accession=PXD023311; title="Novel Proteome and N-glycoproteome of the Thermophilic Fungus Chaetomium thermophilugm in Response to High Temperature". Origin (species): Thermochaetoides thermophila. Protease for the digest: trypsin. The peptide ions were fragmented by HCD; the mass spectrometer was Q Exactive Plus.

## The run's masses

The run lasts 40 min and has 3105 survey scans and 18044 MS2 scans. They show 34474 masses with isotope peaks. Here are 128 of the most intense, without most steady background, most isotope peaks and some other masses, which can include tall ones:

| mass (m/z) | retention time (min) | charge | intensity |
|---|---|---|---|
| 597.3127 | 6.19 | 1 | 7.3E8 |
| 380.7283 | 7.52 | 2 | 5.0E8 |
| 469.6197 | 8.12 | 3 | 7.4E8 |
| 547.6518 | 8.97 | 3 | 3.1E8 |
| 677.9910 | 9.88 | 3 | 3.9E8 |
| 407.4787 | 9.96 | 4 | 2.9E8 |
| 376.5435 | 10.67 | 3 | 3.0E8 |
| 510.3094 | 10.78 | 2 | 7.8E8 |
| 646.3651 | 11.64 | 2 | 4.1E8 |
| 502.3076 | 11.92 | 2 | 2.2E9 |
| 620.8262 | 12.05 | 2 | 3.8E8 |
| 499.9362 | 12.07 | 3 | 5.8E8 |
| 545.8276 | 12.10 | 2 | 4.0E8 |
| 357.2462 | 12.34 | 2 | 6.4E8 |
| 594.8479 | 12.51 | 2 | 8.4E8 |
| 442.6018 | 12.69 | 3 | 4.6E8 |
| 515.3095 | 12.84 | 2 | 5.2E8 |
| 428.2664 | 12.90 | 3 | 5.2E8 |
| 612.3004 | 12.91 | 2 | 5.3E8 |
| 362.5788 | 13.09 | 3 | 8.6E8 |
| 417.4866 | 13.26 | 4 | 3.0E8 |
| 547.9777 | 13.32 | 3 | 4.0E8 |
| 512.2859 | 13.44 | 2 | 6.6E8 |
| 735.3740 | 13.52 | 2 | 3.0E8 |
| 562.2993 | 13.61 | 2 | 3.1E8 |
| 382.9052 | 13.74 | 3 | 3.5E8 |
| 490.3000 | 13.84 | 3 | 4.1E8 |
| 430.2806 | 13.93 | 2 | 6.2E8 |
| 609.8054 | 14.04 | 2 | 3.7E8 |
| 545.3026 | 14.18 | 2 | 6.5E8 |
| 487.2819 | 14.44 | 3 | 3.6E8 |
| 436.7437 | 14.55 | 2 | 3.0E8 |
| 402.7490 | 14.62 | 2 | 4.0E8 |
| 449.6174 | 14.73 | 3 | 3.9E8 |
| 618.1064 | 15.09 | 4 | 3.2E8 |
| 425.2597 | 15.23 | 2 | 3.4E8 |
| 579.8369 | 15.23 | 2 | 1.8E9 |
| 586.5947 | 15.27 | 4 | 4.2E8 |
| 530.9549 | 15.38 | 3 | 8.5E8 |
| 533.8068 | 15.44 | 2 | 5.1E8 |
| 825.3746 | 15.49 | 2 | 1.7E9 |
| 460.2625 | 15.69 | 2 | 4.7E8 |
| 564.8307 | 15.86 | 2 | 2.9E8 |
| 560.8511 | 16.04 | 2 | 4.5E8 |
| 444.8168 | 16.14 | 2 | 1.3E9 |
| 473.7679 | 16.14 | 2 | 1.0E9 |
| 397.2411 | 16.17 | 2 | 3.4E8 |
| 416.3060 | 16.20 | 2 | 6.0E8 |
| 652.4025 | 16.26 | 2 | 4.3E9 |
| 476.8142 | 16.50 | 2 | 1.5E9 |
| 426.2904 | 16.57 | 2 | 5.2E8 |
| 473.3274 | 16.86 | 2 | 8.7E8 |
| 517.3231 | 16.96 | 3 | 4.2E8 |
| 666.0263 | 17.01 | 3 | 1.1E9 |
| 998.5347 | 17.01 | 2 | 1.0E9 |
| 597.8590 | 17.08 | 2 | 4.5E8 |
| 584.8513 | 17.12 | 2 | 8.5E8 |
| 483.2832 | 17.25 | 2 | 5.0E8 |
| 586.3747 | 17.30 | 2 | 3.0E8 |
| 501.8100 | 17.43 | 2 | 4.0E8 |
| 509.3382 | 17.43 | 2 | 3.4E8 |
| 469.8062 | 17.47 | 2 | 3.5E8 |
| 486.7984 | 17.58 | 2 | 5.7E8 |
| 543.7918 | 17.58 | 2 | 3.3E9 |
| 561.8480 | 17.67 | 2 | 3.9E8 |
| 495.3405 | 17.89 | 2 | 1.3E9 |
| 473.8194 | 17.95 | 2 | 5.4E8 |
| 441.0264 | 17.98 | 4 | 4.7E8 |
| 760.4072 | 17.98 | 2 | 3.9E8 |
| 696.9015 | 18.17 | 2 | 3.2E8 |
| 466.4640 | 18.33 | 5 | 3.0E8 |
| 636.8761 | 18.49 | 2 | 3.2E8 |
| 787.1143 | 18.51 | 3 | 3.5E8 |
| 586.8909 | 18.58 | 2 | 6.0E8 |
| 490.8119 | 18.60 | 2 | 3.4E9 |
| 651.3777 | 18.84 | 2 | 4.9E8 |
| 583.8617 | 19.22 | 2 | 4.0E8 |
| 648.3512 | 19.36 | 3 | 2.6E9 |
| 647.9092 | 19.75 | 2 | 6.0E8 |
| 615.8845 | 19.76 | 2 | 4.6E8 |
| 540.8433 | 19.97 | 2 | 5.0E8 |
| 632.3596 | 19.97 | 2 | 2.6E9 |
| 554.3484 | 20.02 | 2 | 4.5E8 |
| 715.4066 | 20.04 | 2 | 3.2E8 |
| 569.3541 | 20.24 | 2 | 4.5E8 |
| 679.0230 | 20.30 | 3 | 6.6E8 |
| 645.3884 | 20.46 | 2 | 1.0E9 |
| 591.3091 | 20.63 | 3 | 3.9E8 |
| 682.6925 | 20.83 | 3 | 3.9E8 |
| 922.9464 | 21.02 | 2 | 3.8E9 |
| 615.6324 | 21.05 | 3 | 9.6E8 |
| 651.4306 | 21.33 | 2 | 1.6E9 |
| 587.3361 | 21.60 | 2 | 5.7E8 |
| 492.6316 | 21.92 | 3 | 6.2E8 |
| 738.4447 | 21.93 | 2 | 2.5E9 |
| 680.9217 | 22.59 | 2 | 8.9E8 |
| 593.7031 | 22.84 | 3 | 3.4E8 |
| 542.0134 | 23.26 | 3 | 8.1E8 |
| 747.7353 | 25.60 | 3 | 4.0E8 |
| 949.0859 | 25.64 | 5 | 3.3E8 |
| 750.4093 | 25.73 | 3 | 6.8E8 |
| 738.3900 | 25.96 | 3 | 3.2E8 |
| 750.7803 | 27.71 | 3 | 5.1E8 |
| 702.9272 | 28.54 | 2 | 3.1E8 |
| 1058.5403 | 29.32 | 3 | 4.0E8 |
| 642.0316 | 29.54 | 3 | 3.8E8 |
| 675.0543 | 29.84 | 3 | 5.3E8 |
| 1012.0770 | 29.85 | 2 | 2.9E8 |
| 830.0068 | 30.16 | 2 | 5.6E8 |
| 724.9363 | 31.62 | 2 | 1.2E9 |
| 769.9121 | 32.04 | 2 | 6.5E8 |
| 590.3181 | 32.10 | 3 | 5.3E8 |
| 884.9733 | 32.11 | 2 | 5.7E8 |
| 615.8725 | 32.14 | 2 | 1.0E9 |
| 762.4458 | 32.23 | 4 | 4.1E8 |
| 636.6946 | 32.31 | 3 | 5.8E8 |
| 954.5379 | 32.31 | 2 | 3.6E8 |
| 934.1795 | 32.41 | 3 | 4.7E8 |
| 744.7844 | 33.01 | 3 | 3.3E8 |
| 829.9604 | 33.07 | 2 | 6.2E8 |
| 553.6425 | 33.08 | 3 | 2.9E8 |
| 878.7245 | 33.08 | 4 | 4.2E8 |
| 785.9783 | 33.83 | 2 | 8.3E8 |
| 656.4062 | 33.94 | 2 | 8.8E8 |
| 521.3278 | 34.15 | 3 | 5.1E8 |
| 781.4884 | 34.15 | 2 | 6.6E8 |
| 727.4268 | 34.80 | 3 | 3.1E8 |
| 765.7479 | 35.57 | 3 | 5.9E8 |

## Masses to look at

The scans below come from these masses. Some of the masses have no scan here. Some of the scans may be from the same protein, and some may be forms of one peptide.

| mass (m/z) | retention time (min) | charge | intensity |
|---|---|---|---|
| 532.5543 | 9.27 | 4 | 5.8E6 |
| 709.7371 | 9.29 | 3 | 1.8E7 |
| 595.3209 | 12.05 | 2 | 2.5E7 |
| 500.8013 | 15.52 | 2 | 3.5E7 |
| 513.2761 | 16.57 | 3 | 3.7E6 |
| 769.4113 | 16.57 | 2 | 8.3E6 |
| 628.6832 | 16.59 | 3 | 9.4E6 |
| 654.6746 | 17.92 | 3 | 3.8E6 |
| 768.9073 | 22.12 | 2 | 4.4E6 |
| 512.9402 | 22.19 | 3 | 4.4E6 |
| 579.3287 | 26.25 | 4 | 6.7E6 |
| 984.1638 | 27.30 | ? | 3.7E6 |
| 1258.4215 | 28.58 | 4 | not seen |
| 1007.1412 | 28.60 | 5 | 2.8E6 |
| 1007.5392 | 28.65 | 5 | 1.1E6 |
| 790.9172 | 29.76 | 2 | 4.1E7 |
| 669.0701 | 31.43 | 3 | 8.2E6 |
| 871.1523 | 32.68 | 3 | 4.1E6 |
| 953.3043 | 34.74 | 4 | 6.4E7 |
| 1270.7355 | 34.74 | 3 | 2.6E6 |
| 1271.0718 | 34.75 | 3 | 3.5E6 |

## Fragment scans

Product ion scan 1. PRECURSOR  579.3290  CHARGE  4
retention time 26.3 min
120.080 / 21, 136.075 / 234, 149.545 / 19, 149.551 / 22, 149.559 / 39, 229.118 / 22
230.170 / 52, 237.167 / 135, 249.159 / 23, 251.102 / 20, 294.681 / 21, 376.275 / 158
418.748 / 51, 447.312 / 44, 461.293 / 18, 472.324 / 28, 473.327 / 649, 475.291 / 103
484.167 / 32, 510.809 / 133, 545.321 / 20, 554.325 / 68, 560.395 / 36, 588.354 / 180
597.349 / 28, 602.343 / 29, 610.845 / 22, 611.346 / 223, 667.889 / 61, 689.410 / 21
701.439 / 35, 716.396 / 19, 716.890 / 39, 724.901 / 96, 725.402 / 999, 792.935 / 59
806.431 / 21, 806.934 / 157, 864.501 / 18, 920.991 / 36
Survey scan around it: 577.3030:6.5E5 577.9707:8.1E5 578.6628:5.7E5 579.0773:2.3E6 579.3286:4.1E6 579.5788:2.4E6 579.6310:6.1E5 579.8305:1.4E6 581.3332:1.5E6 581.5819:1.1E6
Peaks accounted for: no ion series assigned
Match: no peptide assigned

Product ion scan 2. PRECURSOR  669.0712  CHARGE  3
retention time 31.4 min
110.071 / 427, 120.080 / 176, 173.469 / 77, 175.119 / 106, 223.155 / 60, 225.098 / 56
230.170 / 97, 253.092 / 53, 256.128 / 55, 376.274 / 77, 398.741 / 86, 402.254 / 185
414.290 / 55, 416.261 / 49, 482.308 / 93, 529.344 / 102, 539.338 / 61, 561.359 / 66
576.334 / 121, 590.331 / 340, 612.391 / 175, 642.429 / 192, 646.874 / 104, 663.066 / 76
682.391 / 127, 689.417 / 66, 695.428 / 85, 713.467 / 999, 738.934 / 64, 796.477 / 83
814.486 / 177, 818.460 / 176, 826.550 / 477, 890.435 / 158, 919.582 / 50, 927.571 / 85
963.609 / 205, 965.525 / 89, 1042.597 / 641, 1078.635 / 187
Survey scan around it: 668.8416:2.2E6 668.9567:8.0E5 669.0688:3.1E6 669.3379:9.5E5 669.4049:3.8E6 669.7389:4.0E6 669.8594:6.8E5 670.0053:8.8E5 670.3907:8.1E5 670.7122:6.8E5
Peaks accounted for: y1 +R at 175.119 | y3 +QL at 416.261 | y4 +I at 529.344 | y5 +L at 642.429 | y6 +A at 713.467 | y7 +I at 826.550 | y8 +H at 963.609 | y8++ at 482.308 | y9 +D at 1078.635 | b2 +(+229.16)-TA at 402.254 | b4 +PL at 612.391 | b6 +TT at 814.486 | b7 +L at 927.571 | b8 +D at 1042.597 | b9++ +H at 590.331 | b10++ +I at 646.874 | b11++ +A at 682.391 | b12++ +L at 738.934 | b5-H2O at 695.428 | b6-H2O at 796.477 | p-H2O+++ at 663.066 | int(DH-CO) at 225.098 | int(DH) at 253.092 | imm H at 110.071 | tag ion at 230.170
Match: (+229.16)-TAPLTTLDHIALIQLR
Reliability: 0.99
Protein: Isoleucine--tRNA ligase, mitochondrial (CTHT_0073700, G0SHX4, Chaetomium thermophilum)

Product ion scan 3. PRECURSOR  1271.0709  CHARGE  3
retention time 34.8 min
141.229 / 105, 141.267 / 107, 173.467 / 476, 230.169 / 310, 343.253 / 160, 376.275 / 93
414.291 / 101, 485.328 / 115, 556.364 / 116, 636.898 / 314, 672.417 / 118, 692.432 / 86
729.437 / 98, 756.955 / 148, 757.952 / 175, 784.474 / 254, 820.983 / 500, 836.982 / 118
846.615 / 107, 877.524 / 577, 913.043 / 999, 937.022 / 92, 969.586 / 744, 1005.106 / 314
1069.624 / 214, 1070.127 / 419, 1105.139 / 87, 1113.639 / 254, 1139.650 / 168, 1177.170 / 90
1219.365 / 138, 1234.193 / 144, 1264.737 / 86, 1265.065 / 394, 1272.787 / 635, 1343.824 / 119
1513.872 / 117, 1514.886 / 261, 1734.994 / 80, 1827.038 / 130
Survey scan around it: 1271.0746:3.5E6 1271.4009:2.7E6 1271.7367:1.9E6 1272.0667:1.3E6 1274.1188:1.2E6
Peaks accounted for: y1 +K(+229.16) at 376.275 | y3 +LK(+229.16) at 846.615 | y7 at 1272.787 | y7++ at 636.898 | y8 +A at 1343.824 | y8++ at 672.417 | y9++ +N at 729.437 | y10 +G at 1514.886 | y10++ at 757.952 | y12++ +SA at 836.982 | y14++ +AE at 937.022 | y22++ at 1513.872 | b1 +(+229.16)-I at 343.253 | b2 +A at 414.291 | b3 +A at 485.328 | b4 +A at 556.364 | b6 +ID at 784.474 | b9++ +K(+229.16)LE at 692.432 | b10++ +E at 756.955 | b11++ +Q at 820.983 | b12++ +I at 877.524 | b13++ +A at 913.043 | b14++ +I at 969.586 | b15++ +A at 1005.106 | b16++ +E at 1069.624 | b19++ +SAG at 1177.170 | b20++ +N at 1234.193 | b18-H2O++ at 1139.650 | p-H2O+++ at 1264.737 | p-NH3+++ at 1265.065 | tag ion at 230.169 | b16++ iso1 at 1070.127
Match: (+229.16)-IAAAIDK(+229.16)LEEQIAIAESAGNAPAEELK(+229.16)K(+229.16) at M+1
Reliability: 0.99
Protein: Tubulin-specific chaperone A (CTHT_0054210, G0SBN5, Chaetomium thermophilum)

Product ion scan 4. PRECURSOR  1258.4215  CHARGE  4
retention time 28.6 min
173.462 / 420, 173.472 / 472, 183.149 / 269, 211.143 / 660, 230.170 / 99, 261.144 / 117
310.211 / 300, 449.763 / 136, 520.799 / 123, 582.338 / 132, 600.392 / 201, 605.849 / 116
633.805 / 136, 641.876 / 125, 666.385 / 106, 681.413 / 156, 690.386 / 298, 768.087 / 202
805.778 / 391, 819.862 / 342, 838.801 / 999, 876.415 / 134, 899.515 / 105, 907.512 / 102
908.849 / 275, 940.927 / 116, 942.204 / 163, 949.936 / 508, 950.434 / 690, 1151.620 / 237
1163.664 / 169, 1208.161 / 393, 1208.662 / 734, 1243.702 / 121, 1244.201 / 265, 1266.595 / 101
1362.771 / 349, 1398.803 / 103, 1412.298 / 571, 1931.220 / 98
Peaks accounted for: y2 +IE at 261.144 | y15++ at 949.936 | b9 at 1163.664 | b9++ at 582.338 | b11++ +PA at 666.385 | b17++ at 1151.620 | b17+++ at 768.087 | b18++ +L at 1208.161 | b18+++ at 805.778 | b19+++ +V at 838.801 | b21++ +PL at 1362.771 | b21+++ at 908.849 | b22++ +V at 1412.298 | y15-H2O++ at 940.927 | b10-NH3 at 1243.702 | int(PL-CO) at 183.149 | int(PL) at 211.143 | int(LVP) at 310.211 | int(PPK(+229.16)E) at 681.413 | tag ion at 230.170 | y15++ iso1 at 950.434 | b18++ iso1 at 1208.662
Match: (+229.16)-NRPAVPVAEPAPEK(+229.16)EEELVPLVPLVPPK(+229.16)EPEDEDGEGEIE
Reliability: 0.60
Protein: Uncharacterized protein (CTHT_0053190, G0SDW1, Chaetomium thermophilum), if the peptide is right

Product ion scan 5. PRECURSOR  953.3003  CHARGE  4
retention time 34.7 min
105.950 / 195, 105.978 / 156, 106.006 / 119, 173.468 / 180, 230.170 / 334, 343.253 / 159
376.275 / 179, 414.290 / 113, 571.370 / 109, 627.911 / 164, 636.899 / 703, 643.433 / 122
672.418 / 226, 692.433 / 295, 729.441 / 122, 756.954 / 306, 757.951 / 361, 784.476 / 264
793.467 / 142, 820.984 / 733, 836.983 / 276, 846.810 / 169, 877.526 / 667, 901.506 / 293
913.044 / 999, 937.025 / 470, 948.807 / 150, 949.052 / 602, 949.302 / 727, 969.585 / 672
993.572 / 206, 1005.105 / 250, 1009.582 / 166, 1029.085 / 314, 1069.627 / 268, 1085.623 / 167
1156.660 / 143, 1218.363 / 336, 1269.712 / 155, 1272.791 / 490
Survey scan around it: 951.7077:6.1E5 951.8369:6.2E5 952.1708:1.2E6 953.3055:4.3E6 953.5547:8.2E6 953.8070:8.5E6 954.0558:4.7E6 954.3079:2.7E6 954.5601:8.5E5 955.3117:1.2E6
Peaks accounted for: y1 +K(+229.16) at 376.275 | y7 at 1272.791 | y7++ at 636.899 | y8++ +A at 672.418 | y9++ +N at 729.441 | y10++ +G at 757.951 | y11++ +A at 793.467 | y12++ +S at 836.983 | y13++ +E at 901.506 | y14++ +A at 937.025 | y15++ +I at 993.572 | y16++ +A at 1029.085 | y17++ +I at 1085.623 | y22+++ at 1009.582 | y27+++ at 1156.660 | b1 +(+229.16)-I at 343.253 | b2 +A at 414.290 | b6 at 784.476 | b7++ +K(+229.16) at 571.370 | b8++ +L at 627.911 | b9++ +E at 692.433 | b10++ +E at 756.954 | b11++ +Q at 820.984 | b12++ +I at 877.526 | b13++ +A at 913.044 | b14++ +I at 969.585 | b15++ +A at 1005.105 | b16++ +E at 1069.627 | b21++ at 1269.712 | p-H2O++++ at 948.807 | p-NH3++++ at 949.052 | tag ion at 230.170 | p-NH3++++ iso1 at 949.302
Match: (+229.16)-IAAAIDK(+229.16)LEEQIAIAESAGNAPAEELK(+229.16)K(+229.16)
Reliability: 0.99
Protein: Tubulin-specific chaperone A (CTHT_0054210, G0SBN5, Chaetomium thermophilum)

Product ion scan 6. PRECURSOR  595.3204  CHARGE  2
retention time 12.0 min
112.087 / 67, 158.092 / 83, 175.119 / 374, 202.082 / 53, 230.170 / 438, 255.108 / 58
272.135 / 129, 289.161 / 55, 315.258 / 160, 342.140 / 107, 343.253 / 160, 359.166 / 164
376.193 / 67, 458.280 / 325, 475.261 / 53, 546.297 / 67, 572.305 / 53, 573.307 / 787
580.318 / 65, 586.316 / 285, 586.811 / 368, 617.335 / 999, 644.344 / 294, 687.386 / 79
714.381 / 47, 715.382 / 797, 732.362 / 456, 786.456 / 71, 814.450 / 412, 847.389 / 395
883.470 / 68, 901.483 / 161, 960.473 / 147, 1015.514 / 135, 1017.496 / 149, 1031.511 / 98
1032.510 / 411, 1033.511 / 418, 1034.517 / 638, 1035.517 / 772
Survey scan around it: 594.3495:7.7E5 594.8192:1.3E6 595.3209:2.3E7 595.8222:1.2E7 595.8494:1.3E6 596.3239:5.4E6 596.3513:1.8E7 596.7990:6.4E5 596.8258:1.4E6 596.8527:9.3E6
Peaks accounted for: y1 +R at 175.119 | y2 +N at 289.161 | y3 +S at 376.193 | y4 +V at 475.261 | y5 +A at 546.297 | y6 +A at 617.335 | y7 +D at 732.362 | y8 +D at 847.389 | b1 +(+229.16)-I at 343.253 | b2 +D at 458.280 | b3 +D at 573.307 | b4 +A at 644.344 | b5 +A at 715.382 | b6 +V at 814.450 | b7 +S at 901.483 | y1-NH3 at 158.092 | y2-NH3 at 272.135 | y3-NH3 at 359.166 | b7-H2O at 883.470 | a1 at 315.258 | a5 at 687.386 | a6 at 786.456 | p-H2O++ at 586.316 | p-NH3++ at 586.811 | int(SN) at 202.082 | imm R-NH3 at 112.087 | tag ion at 230.170
Match: (+229.16)-IDDAAVSNR
Reliability: 0.99
Protein: Uncharacterized protein (CTHT_0054330, G0SBP7, Chaetomium thermophilum)

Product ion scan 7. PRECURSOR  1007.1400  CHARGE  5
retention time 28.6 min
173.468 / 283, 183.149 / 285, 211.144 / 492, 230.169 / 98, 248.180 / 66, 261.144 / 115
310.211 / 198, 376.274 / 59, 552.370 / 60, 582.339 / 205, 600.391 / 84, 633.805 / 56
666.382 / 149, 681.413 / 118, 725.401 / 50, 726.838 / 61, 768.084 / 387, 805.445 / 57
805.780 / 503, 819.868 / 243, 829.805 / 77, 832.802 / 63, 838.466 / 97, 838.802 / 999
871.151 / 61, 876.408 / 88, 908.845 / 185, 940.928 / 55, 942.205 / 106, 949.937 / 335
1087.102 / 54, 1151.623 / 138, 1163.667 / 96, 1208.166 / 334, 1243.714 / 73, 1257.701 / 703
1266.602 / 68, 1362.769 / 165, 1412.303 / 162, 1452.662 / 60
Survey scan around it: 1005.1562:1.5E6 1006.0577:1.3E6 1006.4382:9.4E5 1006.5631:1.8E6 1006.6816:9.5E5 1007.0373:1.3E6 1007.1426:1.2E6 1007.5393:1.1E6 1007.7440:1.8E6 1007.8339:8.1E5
Peaks accounted for: y2 +IE at 261.144 | y15++ at 949.937 | b9 at 1163.667 | b9++ at 582.339 | b11++ +PA at 666.382 | b16++ at 1087.102 | b17++ +E at 1151.623 | b17+++ at 768.084 | b18++ +L at 1208.166 | b18+++ at 805.780 | b19++ +V at 1257.701 | b19+++ at 838.802 | b20+++ +P at 871.151 | b21++ +L at 1362.769 | b21+++ at 908.845 | b22++ +V at 1412.303 | y15-H2O++ at 940.928 | int(PL-CO) at 183.149 | int(PL) at 211.144 | int(LVP) at 310.211 | int(PPK(+229.16)) at 552.370 | int(PPK(+229.16)E) at 681.413 | tag ion at 230.169
Match: (+229.16)-NRPAVPVAEPAPEK(+229.16)EEELVPLVPLVPPK(+229.16)EPEDEDGEGEIE at M+1
Reliability: 0.90
Protein: Uncharacterized protein (CTHT_0053190, G0SDW1, Chaetomium thermophilum)

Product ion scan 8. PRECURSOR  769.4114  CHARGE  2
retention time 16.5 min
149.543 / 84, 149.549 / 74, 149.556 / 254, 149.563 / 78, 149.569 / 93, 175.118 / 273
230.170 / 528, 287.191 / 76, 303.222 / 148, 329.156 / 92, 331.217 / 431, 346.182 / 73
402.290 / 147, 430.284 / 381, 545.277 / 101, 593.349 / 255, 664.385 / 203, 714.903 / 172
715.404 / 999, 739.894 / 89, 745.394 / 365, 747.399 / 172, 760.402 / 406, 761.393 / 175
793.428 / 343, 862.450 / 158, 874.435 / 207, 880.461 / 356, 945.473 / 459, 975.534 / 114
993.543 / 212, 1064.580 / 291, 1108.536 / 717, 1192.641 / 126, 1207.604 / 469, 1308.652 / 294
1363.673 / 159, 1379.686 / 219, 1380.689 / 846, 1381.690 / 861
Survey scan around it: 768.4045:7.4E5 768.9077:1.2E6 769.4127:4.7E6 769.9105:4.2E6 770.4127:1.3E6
Peaks accounted for: y1 +R at 175.118 | y3 +GN at 346.182 | y5 +AQ at 545.277 | y7 +SL at 745.394 | y8 +E at 874.435 | y9 +A at 945.473 | y10 +Y at 1108.536 | y11 +V at 1207.604 | b1 +(+229.16)-T at 331.217 | b2 +V at 430.284 | b3 +Y at 593.349 | b4 +A at 664.385 | b5 +E at 793.428 | b6 +S at 880.461 | b7 +L at 993.543 | b8 +A at 1064.580 | b9 +Q at 1192.641 | y3-NH3 at 329.156 | b6-H2O at 862.450 | b7-H2O at 975.534 | a1 at 303.222 | a2 at 402.290 | p-H2O++ at 760.402 | tag ion at 230.170
Match: (+229.16)-TVYAESLAQGNR
Reliability: 0.99
Protein: Uncharacterized protein (CTHT_0040450, G0S9Z6, Chaetomium thermophilum)

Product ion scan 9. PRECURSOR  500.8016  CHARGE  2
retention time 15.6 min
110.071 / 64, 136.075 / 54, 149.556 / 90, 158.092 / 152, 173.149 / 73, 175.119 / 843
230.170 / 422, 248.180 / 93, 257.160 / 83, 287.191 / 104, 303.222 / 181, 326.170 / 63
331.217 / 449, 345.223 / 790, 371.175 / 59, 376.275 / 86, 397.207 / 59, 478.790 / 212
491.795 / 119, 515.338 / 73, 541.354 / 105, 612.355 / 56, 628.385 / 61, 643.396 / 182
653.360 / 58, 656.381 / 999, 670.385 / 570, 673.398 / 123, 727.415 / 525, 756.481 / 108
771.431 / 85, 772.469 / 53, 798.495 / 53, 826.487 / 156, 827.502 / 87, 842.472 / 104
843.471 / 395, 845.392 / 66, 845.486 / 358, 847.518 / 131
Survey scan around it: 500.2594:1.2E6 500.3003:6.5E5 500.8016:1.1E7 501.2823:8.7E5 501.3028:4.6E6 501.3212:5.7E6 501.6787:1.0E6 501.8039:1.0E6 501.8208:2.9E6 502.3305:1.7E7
Peaks accounted for: y1 +R at 175.119 | y3 +AV at 345.223 | y6 +PLD at 670.385 | b1 +(+229.16)-T at 331.217 | b3 +PL at 541.354 | b4 +D at 656.381 | b5 +A at 727.415 | b6 +V at 826.487 | y1-NH3 at 158.092 | y2-NH3 at 257.160 | y6-NH3 at 653.360 | a1 at 303.222 | a4 at 628.385 | a6 at 798.495 | p-H2O++ at 491.795 | int(PLD) at 326.170 | int(PLDA) at 397.207 | tag ion at 230.170
Match: (+229.16)-TPLDAVR
Reliability: 0.60
Protein: Terpene cyclase/mutase family member (CTHT_0027770, G0S783, Chaetomium thermophilum), if the peptide is right

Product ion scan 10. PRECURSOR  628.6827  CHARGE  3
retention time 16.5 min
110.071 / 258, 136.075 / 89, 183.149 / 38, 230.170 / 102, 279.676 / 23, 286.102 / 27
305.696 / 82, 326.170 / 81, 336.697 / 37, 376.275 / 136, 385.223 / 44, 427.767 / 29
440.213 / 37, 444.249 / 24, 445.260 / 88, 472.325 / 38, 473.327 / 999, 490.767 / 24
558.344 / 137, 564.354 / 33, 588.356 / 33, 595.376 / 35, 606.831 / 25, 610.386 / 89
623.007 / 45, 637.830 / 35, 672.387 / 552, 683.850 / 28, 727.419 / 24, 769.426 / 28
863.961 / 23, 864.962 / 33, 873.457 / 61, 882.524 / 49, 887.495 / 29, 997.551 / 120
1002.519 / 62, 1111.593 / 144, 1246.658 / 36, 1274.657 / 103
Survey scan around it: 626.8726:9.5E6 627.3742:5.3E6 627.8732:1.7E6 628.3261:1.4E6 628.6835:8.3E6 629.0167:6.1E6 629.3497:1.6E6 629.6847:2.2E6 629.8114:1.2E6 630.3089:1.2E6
Peaks accounted for: y1 +K(+229.16) at 376.275 | y2 +P at 473.327 | y3 +H at 610.386 | y3++ at 305.696 | y5 +NY at 887.495 | y5++ at 444.249 | y6 +D at 1002.519 | y8++ +PI at 606.831 | b2 +(+229.16)-NT at 445.260 | b3 +I at 558.344 | b4 +N at 672.387 | b6 +PI at 882.524 | b7 +D at 997.551 | b8 +N at 1111.593 | b9 +Y at 1274.657 | a9 at 1246.658 | p-NH3+++ at 623.007 | int(PID) at 326.170 | int(NPID) at 440.213 | imm H at 110.071 | imm Y at 136.075 | tag ion at 230.170
Match: (+229.16)-NTINPIDNYHPK(+229.16)
Reliability: 0.99
Protein: Terpene cyclase/mutase family member (CTHT_0027770, G0S783, Chaetomium thermophilum)

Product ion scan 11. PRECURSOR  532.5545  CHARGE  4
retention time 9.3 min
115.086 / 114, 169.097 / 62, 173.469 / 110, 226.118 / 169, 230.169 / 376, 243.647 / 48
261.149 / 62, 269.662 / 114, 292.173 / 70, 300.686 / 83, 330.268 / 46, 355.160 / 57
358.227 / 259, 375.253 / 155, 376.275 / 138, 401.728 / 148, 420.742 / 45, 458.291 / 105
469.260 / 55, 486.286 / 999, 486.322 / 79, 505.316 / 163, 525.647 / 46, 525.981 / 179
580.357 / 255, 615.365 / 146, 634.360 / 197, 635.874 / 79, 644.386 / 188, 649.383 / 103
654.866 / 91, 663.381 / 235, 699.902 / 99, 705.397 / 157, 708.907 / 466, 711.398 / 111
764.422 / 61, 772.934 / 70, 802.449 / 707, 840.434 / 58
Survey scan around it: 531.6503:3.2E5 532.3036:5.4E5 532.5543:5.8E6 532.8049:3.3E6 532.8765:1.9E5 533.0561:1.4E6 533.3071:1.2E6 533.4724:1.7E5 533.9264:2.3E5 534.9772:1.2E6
Peaks accounted for: y1 +K(+229.16) at 376.275 | y2 +E at 505.316 | y3 +E at 634.360 | y4 +A at 705.397 | y5 +P at 802.449 | y5++ at 401.728 | y6++ +K(+229.16) at 580.357 | y7++ +Q at 644.386 | y8++ +E at 708.907 | y9++ +Q at 772.934 | b1 +(+229.16)-Q at 358.227 | b2 +Q at 486.286 | b4 +PQ at 711.398 | b5 +E at 840.434 | b7++ +QK(+229.16) at 663.381 | y7-NH3++ at 635.874 | y8-H2O++ at 699.902 | y9-NH3++ at 764.422 | b2-NH3 at 469.260 | b7-NH3++ at 654.866 | a2 at 458.291 | int(PA) at 169.097 | int(QP) at 226.118 | int(PQE) at 355.160 | int(QK(+229.16)) at 486.322 | int(EQK(+229.16)) at 615.365 | tag ion at 230.169
Match: (+229.16)-QQPQEQK(+229.16)PAEEK(+229.16)
Reliability: 0.99
Protein: Ubiquitin-like domain-containing protein (CTHT_0006060, G0RYB1, Chaetomium thermophilum)

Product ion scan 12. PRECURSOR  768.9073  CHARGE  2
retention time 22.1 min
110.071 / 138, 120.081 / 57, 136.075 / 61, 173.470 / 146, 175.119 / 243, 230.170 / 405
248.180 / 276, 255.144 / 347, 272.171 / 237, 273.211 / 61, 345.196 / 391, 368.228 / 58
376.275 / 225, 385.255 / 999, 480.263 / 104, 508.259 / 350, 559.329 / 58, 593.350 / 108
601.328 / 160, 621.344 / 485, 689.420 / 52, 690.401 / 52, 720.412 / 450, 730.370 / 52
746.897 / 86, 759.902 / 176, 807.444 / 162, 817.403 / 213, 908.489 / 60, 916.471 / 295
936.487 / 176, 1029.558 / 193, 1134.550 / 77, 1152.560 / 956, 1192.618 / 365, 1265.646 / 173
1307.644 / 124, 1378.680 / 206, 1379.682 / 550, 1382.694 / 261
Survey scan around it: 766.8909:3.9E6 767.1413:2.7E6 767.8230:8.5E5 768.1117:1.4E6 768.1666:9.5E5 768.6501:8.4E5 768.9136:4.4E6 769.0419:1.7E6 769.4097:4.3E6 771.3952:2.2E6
Peaks accounted for: y1 +R at 175.119 | y2 +P at 272.171 | y3 +L at 385.255 | y5 +TD at 601.328 | y6 +E at 730.370 | y7 +S at 817.403 | y8 +V at 916.471 | y9 +I at 1029.558 | y10 +Y at 1192.618 | b1 +(+229.16)-D at 345.196 | b2 +Y at 508.259 | b3 +I at 621.344 | b4 +V at 720.412 | b5 +S at 807.444 | b6 +E at 936.487 | b8 +TD at 1152.560 | b9 +L at 1265.646 | y2-NH3 at 255.144 | y3-NH3 at 368.228 | b8-H2O at 1134.550 | a2 at 480.263 | a3 at 593.350 | a6 at 908.489 | p-H2O++ at 759.902 | imm Y at 136.075 | tag ion at 230.170
Match: (+229.16)-DYIVSETDLPR
Reliability: 0.99
Protein: Ubiquitin-like domain-containing protein (CTHT_0006060, G0RYB1, Chaetomium thermophilum)

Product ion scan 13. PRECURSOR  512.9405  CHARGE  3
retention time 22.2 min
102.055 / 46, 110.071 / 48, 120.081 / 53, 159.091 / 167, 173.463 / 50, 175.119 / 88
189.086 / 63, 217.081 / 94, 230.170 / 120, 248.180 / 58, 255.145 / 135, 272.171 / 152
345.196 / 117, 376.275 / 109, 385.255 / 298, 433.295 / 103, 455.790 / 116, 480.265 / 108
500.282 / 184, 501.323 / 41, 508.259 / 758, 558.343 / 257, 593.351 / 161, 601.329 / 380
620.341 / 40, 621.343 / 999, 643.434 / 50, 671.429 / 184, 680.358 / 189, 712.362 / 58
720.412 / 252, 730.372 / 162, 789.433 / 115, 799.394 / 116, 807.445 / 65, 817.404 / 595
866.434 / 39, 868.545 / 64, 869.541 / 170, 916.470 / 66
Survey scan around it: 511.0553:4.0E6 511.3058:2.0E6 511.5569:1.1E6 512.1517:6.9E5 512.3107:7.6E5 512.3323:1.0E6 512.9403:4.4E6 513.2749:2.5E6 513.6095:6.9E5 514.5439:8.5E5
Same neutral mass as scan 12, in a different charge state and at about the same time. The peaks in common include scan 12's b5, y1, y2, y3, y5, y6, y7 and y8.
Peaks accounted for: y1 +R at 175.119 | y2 +P at 272.171 | y3 +L at 385.255 | y4 +D at 500.282 | y5 +T at 601.329 | y6 +E at 730.372 | y7 +S at 817.404 | y8 +V at 916.470 | b1 +(+229.16)-D at 345.196 | b2 +Y at 508.259 | b3 +I at 621.343 | b4 +V at 720.412 | b5 +S at 807.445 | y2-NH3 at 255.145 | y6-H2O at 712.362 | y7-H2O at 799.394 | b5-H2O at 789.433 | a2 at 480.265 | a3 at 593.351 | int(SE-CO) at 189.086 | int(SE) at 217.081 | imm E at 102.055 | tag ion at 230.170
Match: (+229.16)-DYIVSETDLPR
Reliability: 0.99
Protein: Ubiquitin-like domain-containing protein (CTHT_0006060, G0RYB1, Chaetomium thermophilum)

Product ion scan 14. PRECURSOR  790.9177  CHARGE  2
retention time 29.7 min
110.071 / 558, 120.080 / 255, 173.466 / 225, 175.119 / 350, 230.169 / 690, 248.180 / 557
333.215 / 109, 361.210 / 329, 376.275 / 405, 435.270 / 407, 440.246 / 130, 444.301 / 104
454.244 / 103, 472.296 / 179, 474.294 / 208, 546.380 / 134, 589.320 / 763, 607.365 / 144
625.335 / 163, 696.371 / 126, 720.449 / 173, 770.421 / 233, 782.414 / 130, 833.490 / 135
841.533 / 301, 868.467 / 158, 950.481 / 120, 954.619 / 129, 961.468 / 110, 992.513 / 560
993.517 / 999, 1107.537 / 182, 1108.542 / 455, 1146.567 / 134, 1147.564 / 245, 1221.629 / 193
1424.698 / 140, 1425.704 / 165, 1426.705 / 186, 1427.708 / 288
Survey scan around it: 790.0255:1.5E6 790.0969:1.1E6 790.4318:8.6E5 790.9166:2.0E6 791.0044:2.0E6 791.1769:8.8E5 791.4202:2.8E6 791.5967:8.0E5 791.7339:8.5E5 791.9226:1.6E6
Peaks accounted for: no ion series assigned
Match: no peptide assigned

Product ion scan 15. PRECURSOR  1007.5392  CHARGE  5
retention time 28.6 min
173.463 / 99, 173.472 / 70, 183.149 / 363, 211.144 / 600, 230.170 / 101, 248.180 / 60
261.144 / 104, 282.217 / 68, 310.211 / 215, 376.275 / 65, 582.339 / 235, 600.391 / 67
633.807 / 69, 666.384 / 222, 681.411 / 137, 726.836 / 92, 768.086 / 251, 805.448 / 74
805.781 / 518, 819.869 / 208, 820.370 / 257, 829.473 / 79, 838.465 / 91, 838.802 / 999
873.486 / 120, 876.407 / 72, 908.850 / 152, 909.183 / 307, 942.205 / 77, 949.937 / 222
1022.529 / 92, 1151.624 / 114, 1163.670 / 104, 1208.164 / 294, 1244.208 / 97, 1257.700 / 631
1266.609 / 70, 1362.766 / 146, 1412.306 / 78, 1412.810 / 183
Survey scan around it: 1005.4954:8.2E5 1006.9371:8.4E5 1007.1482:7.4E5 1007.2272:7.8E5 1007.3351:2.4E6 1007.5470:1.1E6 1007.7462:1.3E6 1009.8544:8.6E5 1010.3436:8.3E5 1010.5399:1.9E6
Peaks accounted for: y2 +IE at 261.144 | y15++ at 949.937 | b9 at 1163.670 | b9++ at 582.339 | b11++ +PA at 666.384 | b17++ at 1151.624 | b17+++ at 768.086 | b18++ +L at 1208.164 | b18+++ at 805.781 | b19++ +V at 1257.700 | b19+++ at 838.802 | b21++ +PL at 1362.766 | b21+++ at 908.850 | b22++ +V at 1412.306 | int(PL-CO) at 183.149 | int(PL) at 211.144 | int(LVP) at 310.211 | int(PPK(+229.16)E) at 681.411 | tag ion at 230.170 | b21+++ iso1 at 909.183 | b22++ iso1 at 1412.810
Match: (+229.16)-NRPAVPVAEPAPEK(+229.16)EEELVPLVPLVPPK(+229.16)EPEDEDGEGEIE at M+3
Reliability: 0.60
Protein: Uncharacterized protein (CTHT_0053190, G0SDW1, Chaetomium thermophilum), if the peptide is right

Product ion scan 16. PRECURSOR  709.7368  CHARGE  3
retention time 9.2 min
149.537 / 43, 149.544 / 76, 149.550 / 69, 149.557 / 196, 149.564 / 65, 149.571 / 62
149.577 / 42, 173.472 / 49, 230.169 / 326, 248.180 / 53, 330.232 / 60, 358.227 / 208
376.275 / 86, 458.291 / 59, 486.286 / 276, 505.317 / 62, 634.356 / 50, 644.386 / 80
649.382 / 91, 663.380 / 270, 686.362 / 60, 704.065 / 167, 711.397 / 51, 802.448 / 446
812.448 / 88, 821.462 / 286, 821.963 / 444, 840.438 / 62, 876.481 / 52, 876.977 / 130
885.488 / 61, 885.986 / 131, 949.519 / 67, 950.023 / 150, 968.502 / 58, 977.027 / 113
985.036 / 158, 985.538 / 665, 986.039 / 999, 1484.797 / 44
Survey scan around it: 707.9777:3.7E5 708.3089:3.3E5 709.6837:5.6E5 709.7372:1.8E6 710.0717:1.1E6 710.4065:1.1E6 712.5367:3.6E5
Same neutral mass as scan 11, in a different charge state and at about the same time. The peaks in common include scan 11's b4, b5, b7++, y1, y2, y3, y5 and y7++.
Peaks accounted for: y1 +K(+229.16) at 376.275 | y2 +E at 505.317 | y3 +E at 634.356 | y5 +PA at 802.448 | y7++ +QK(+229.16) at 644.386 | y10++ +PQE at 821.462 | y11++ +Q at 885.488 | b1 +(+229.16)-Q at 358.227 | b2 +Q at 486.286 | b4 +PQ at 711.397 | b5 +E at 840.438 | b6 +Q at 968.502 | b7++ +K(+229.16) at 663.380 | y11-NH3++ at 876.977 | a1 at 330.232 | a2 at 458.291 | a5 at 812.448 | p-NH3+++ at 704.065 | tag ion at 230.169 | y10++ iso1 at 821.963
Match: (+229.16)-QQPQEQK(+229.16)PAEEK(+229.16)
Reliability: 0.99
Protein: Ubiquitin-like domain-containing protein (CTHT_0006060, G0RYB1, Chaetomium thermophilum)

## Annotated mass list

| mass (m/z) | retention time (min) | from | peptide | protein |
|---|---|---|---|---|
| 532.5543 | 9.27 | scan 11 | (+229.16)-QQPQEQK(+229.16)PAEEK(+229.16) | Ubiquitin-like domain-containing protein (G0RYB1) |
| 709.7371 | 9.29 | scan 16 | (+229.16)-QQPQEQK(+229.16)PAEEK(+229.16) | Ubiquitin-like domain-containing protein (G0RYB1) |
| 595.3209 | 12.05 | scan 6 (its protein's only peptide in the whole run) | (+229.16)-IDDAAVSNR | Uncharacterized protein (G0SBP7) (rests on one peptide) |
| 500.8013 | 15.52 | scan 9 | (+229.16)-TPLDAVR (uncertain) | Terpene cyclase/mutase family member (G0S783), if the peptide is right |
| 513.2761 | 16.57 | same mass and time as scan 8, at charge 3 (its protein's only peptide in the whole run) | (+229.16)-TVYAESLAQGNR | Uncharacterized protein (G0S9Z6) (rests on one peptide) |
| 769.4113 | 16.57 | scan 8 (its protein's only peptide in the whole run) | (+229.16)-TVYAESLAQGNR | Uncharacterized protein (G0S9Z6) (rests on one peptide) |
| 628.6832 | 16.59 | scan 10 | (+229.16)-NTINPIDNYHPK(+229.16) | Terpene cyclase/mutase family member (G0S783) |
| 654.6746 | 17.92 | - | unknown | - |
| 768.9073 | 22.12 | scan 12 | (+229.16)-DYIVSETDLPR | Ubiquitin-like domain-containing protein (G0RYB1) |
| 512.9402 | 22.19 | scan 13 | (+229.16)-DYIVSETDLPR | Ubiquitin-like domain-containing protein (G0RYB1) |
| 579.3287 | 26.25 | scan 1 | unknown | - |
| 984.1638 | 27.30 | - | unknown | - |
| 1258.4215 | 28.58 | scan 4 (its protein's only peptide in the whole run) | (+229.16)-NRPAVPVAEPAPEK(+229.16)EEELVPLVPLVPPK(+229.16)EPEDEDGEGEIE (uncertain) | Uncharacterized protein (G0SDW1), if the peptide is right (rests on one peptide) |
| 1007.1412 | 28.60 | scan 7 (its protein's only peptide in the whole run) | (+229.16)-NRPAVPVAEPAPEK(+229.16)EEELVPLVPLVPPK(+229.16)EPEDEDGEGEIE at M+1 | Uncharacterized protein (G0SDW1) (rests on one peptide) |
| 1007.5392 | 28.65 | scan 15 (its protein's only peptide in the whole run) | (+229.16)-NRPAVPVAEPAPEK(+229.16)EEELVPLVPLVPPK(+229.16)EPEDEDGEGEIE at M+3 (uncertain) | Uncharacterized protein (G0SDW1), if the peptide is right (rests on one peptide) |
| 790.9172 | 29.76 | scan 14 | unknown | - |
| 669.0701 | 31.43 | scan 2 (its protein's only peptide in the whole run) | (+229.16)-TAPLTTLDHIALIQLR | Isoleucine--tRNA ligase, mitochondrial (G0SHX4) (rests on one peptide) |
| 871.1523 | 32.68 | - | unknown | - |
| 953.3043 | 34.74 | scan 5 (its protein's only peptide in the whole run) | (+229.16)-IAAAIDK(+229.16)LEEQIAIAESAGNAPAEELK(+229.16)K(+229.16) | Tubulin-specific chaperone A (G0SBN5) (rests on one peptide) |
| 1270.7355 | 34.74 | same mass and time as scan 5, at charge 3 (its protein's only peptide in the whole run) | (+229.16)-IAAAIDK(+229.16)LEEQIAIAESAGNAPAEELK(+229.16)K(+229.16) | Tubulin-specific chaperone A (G0SBN5) (rests on one peptide) |
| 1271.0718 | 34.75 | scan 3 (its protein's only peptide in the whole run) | (+229.16)-IAAAIDK(+229.16)LEEQIAIAESAGNAPAEELK(+229.16)K(+229.16) at M+1 | Tubulin-specific chaperone A (G0SBN5) (rests on one peptide) |

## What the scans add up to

- Scans 11, 12, 13 and 16: 2 peptides of Ubiquitin-like domain-containing protein (CTHT_0006060, G0RYB1, Chaetomium thermophilum). These scans cover residues 110-120 and 176-187 of its 273 residues.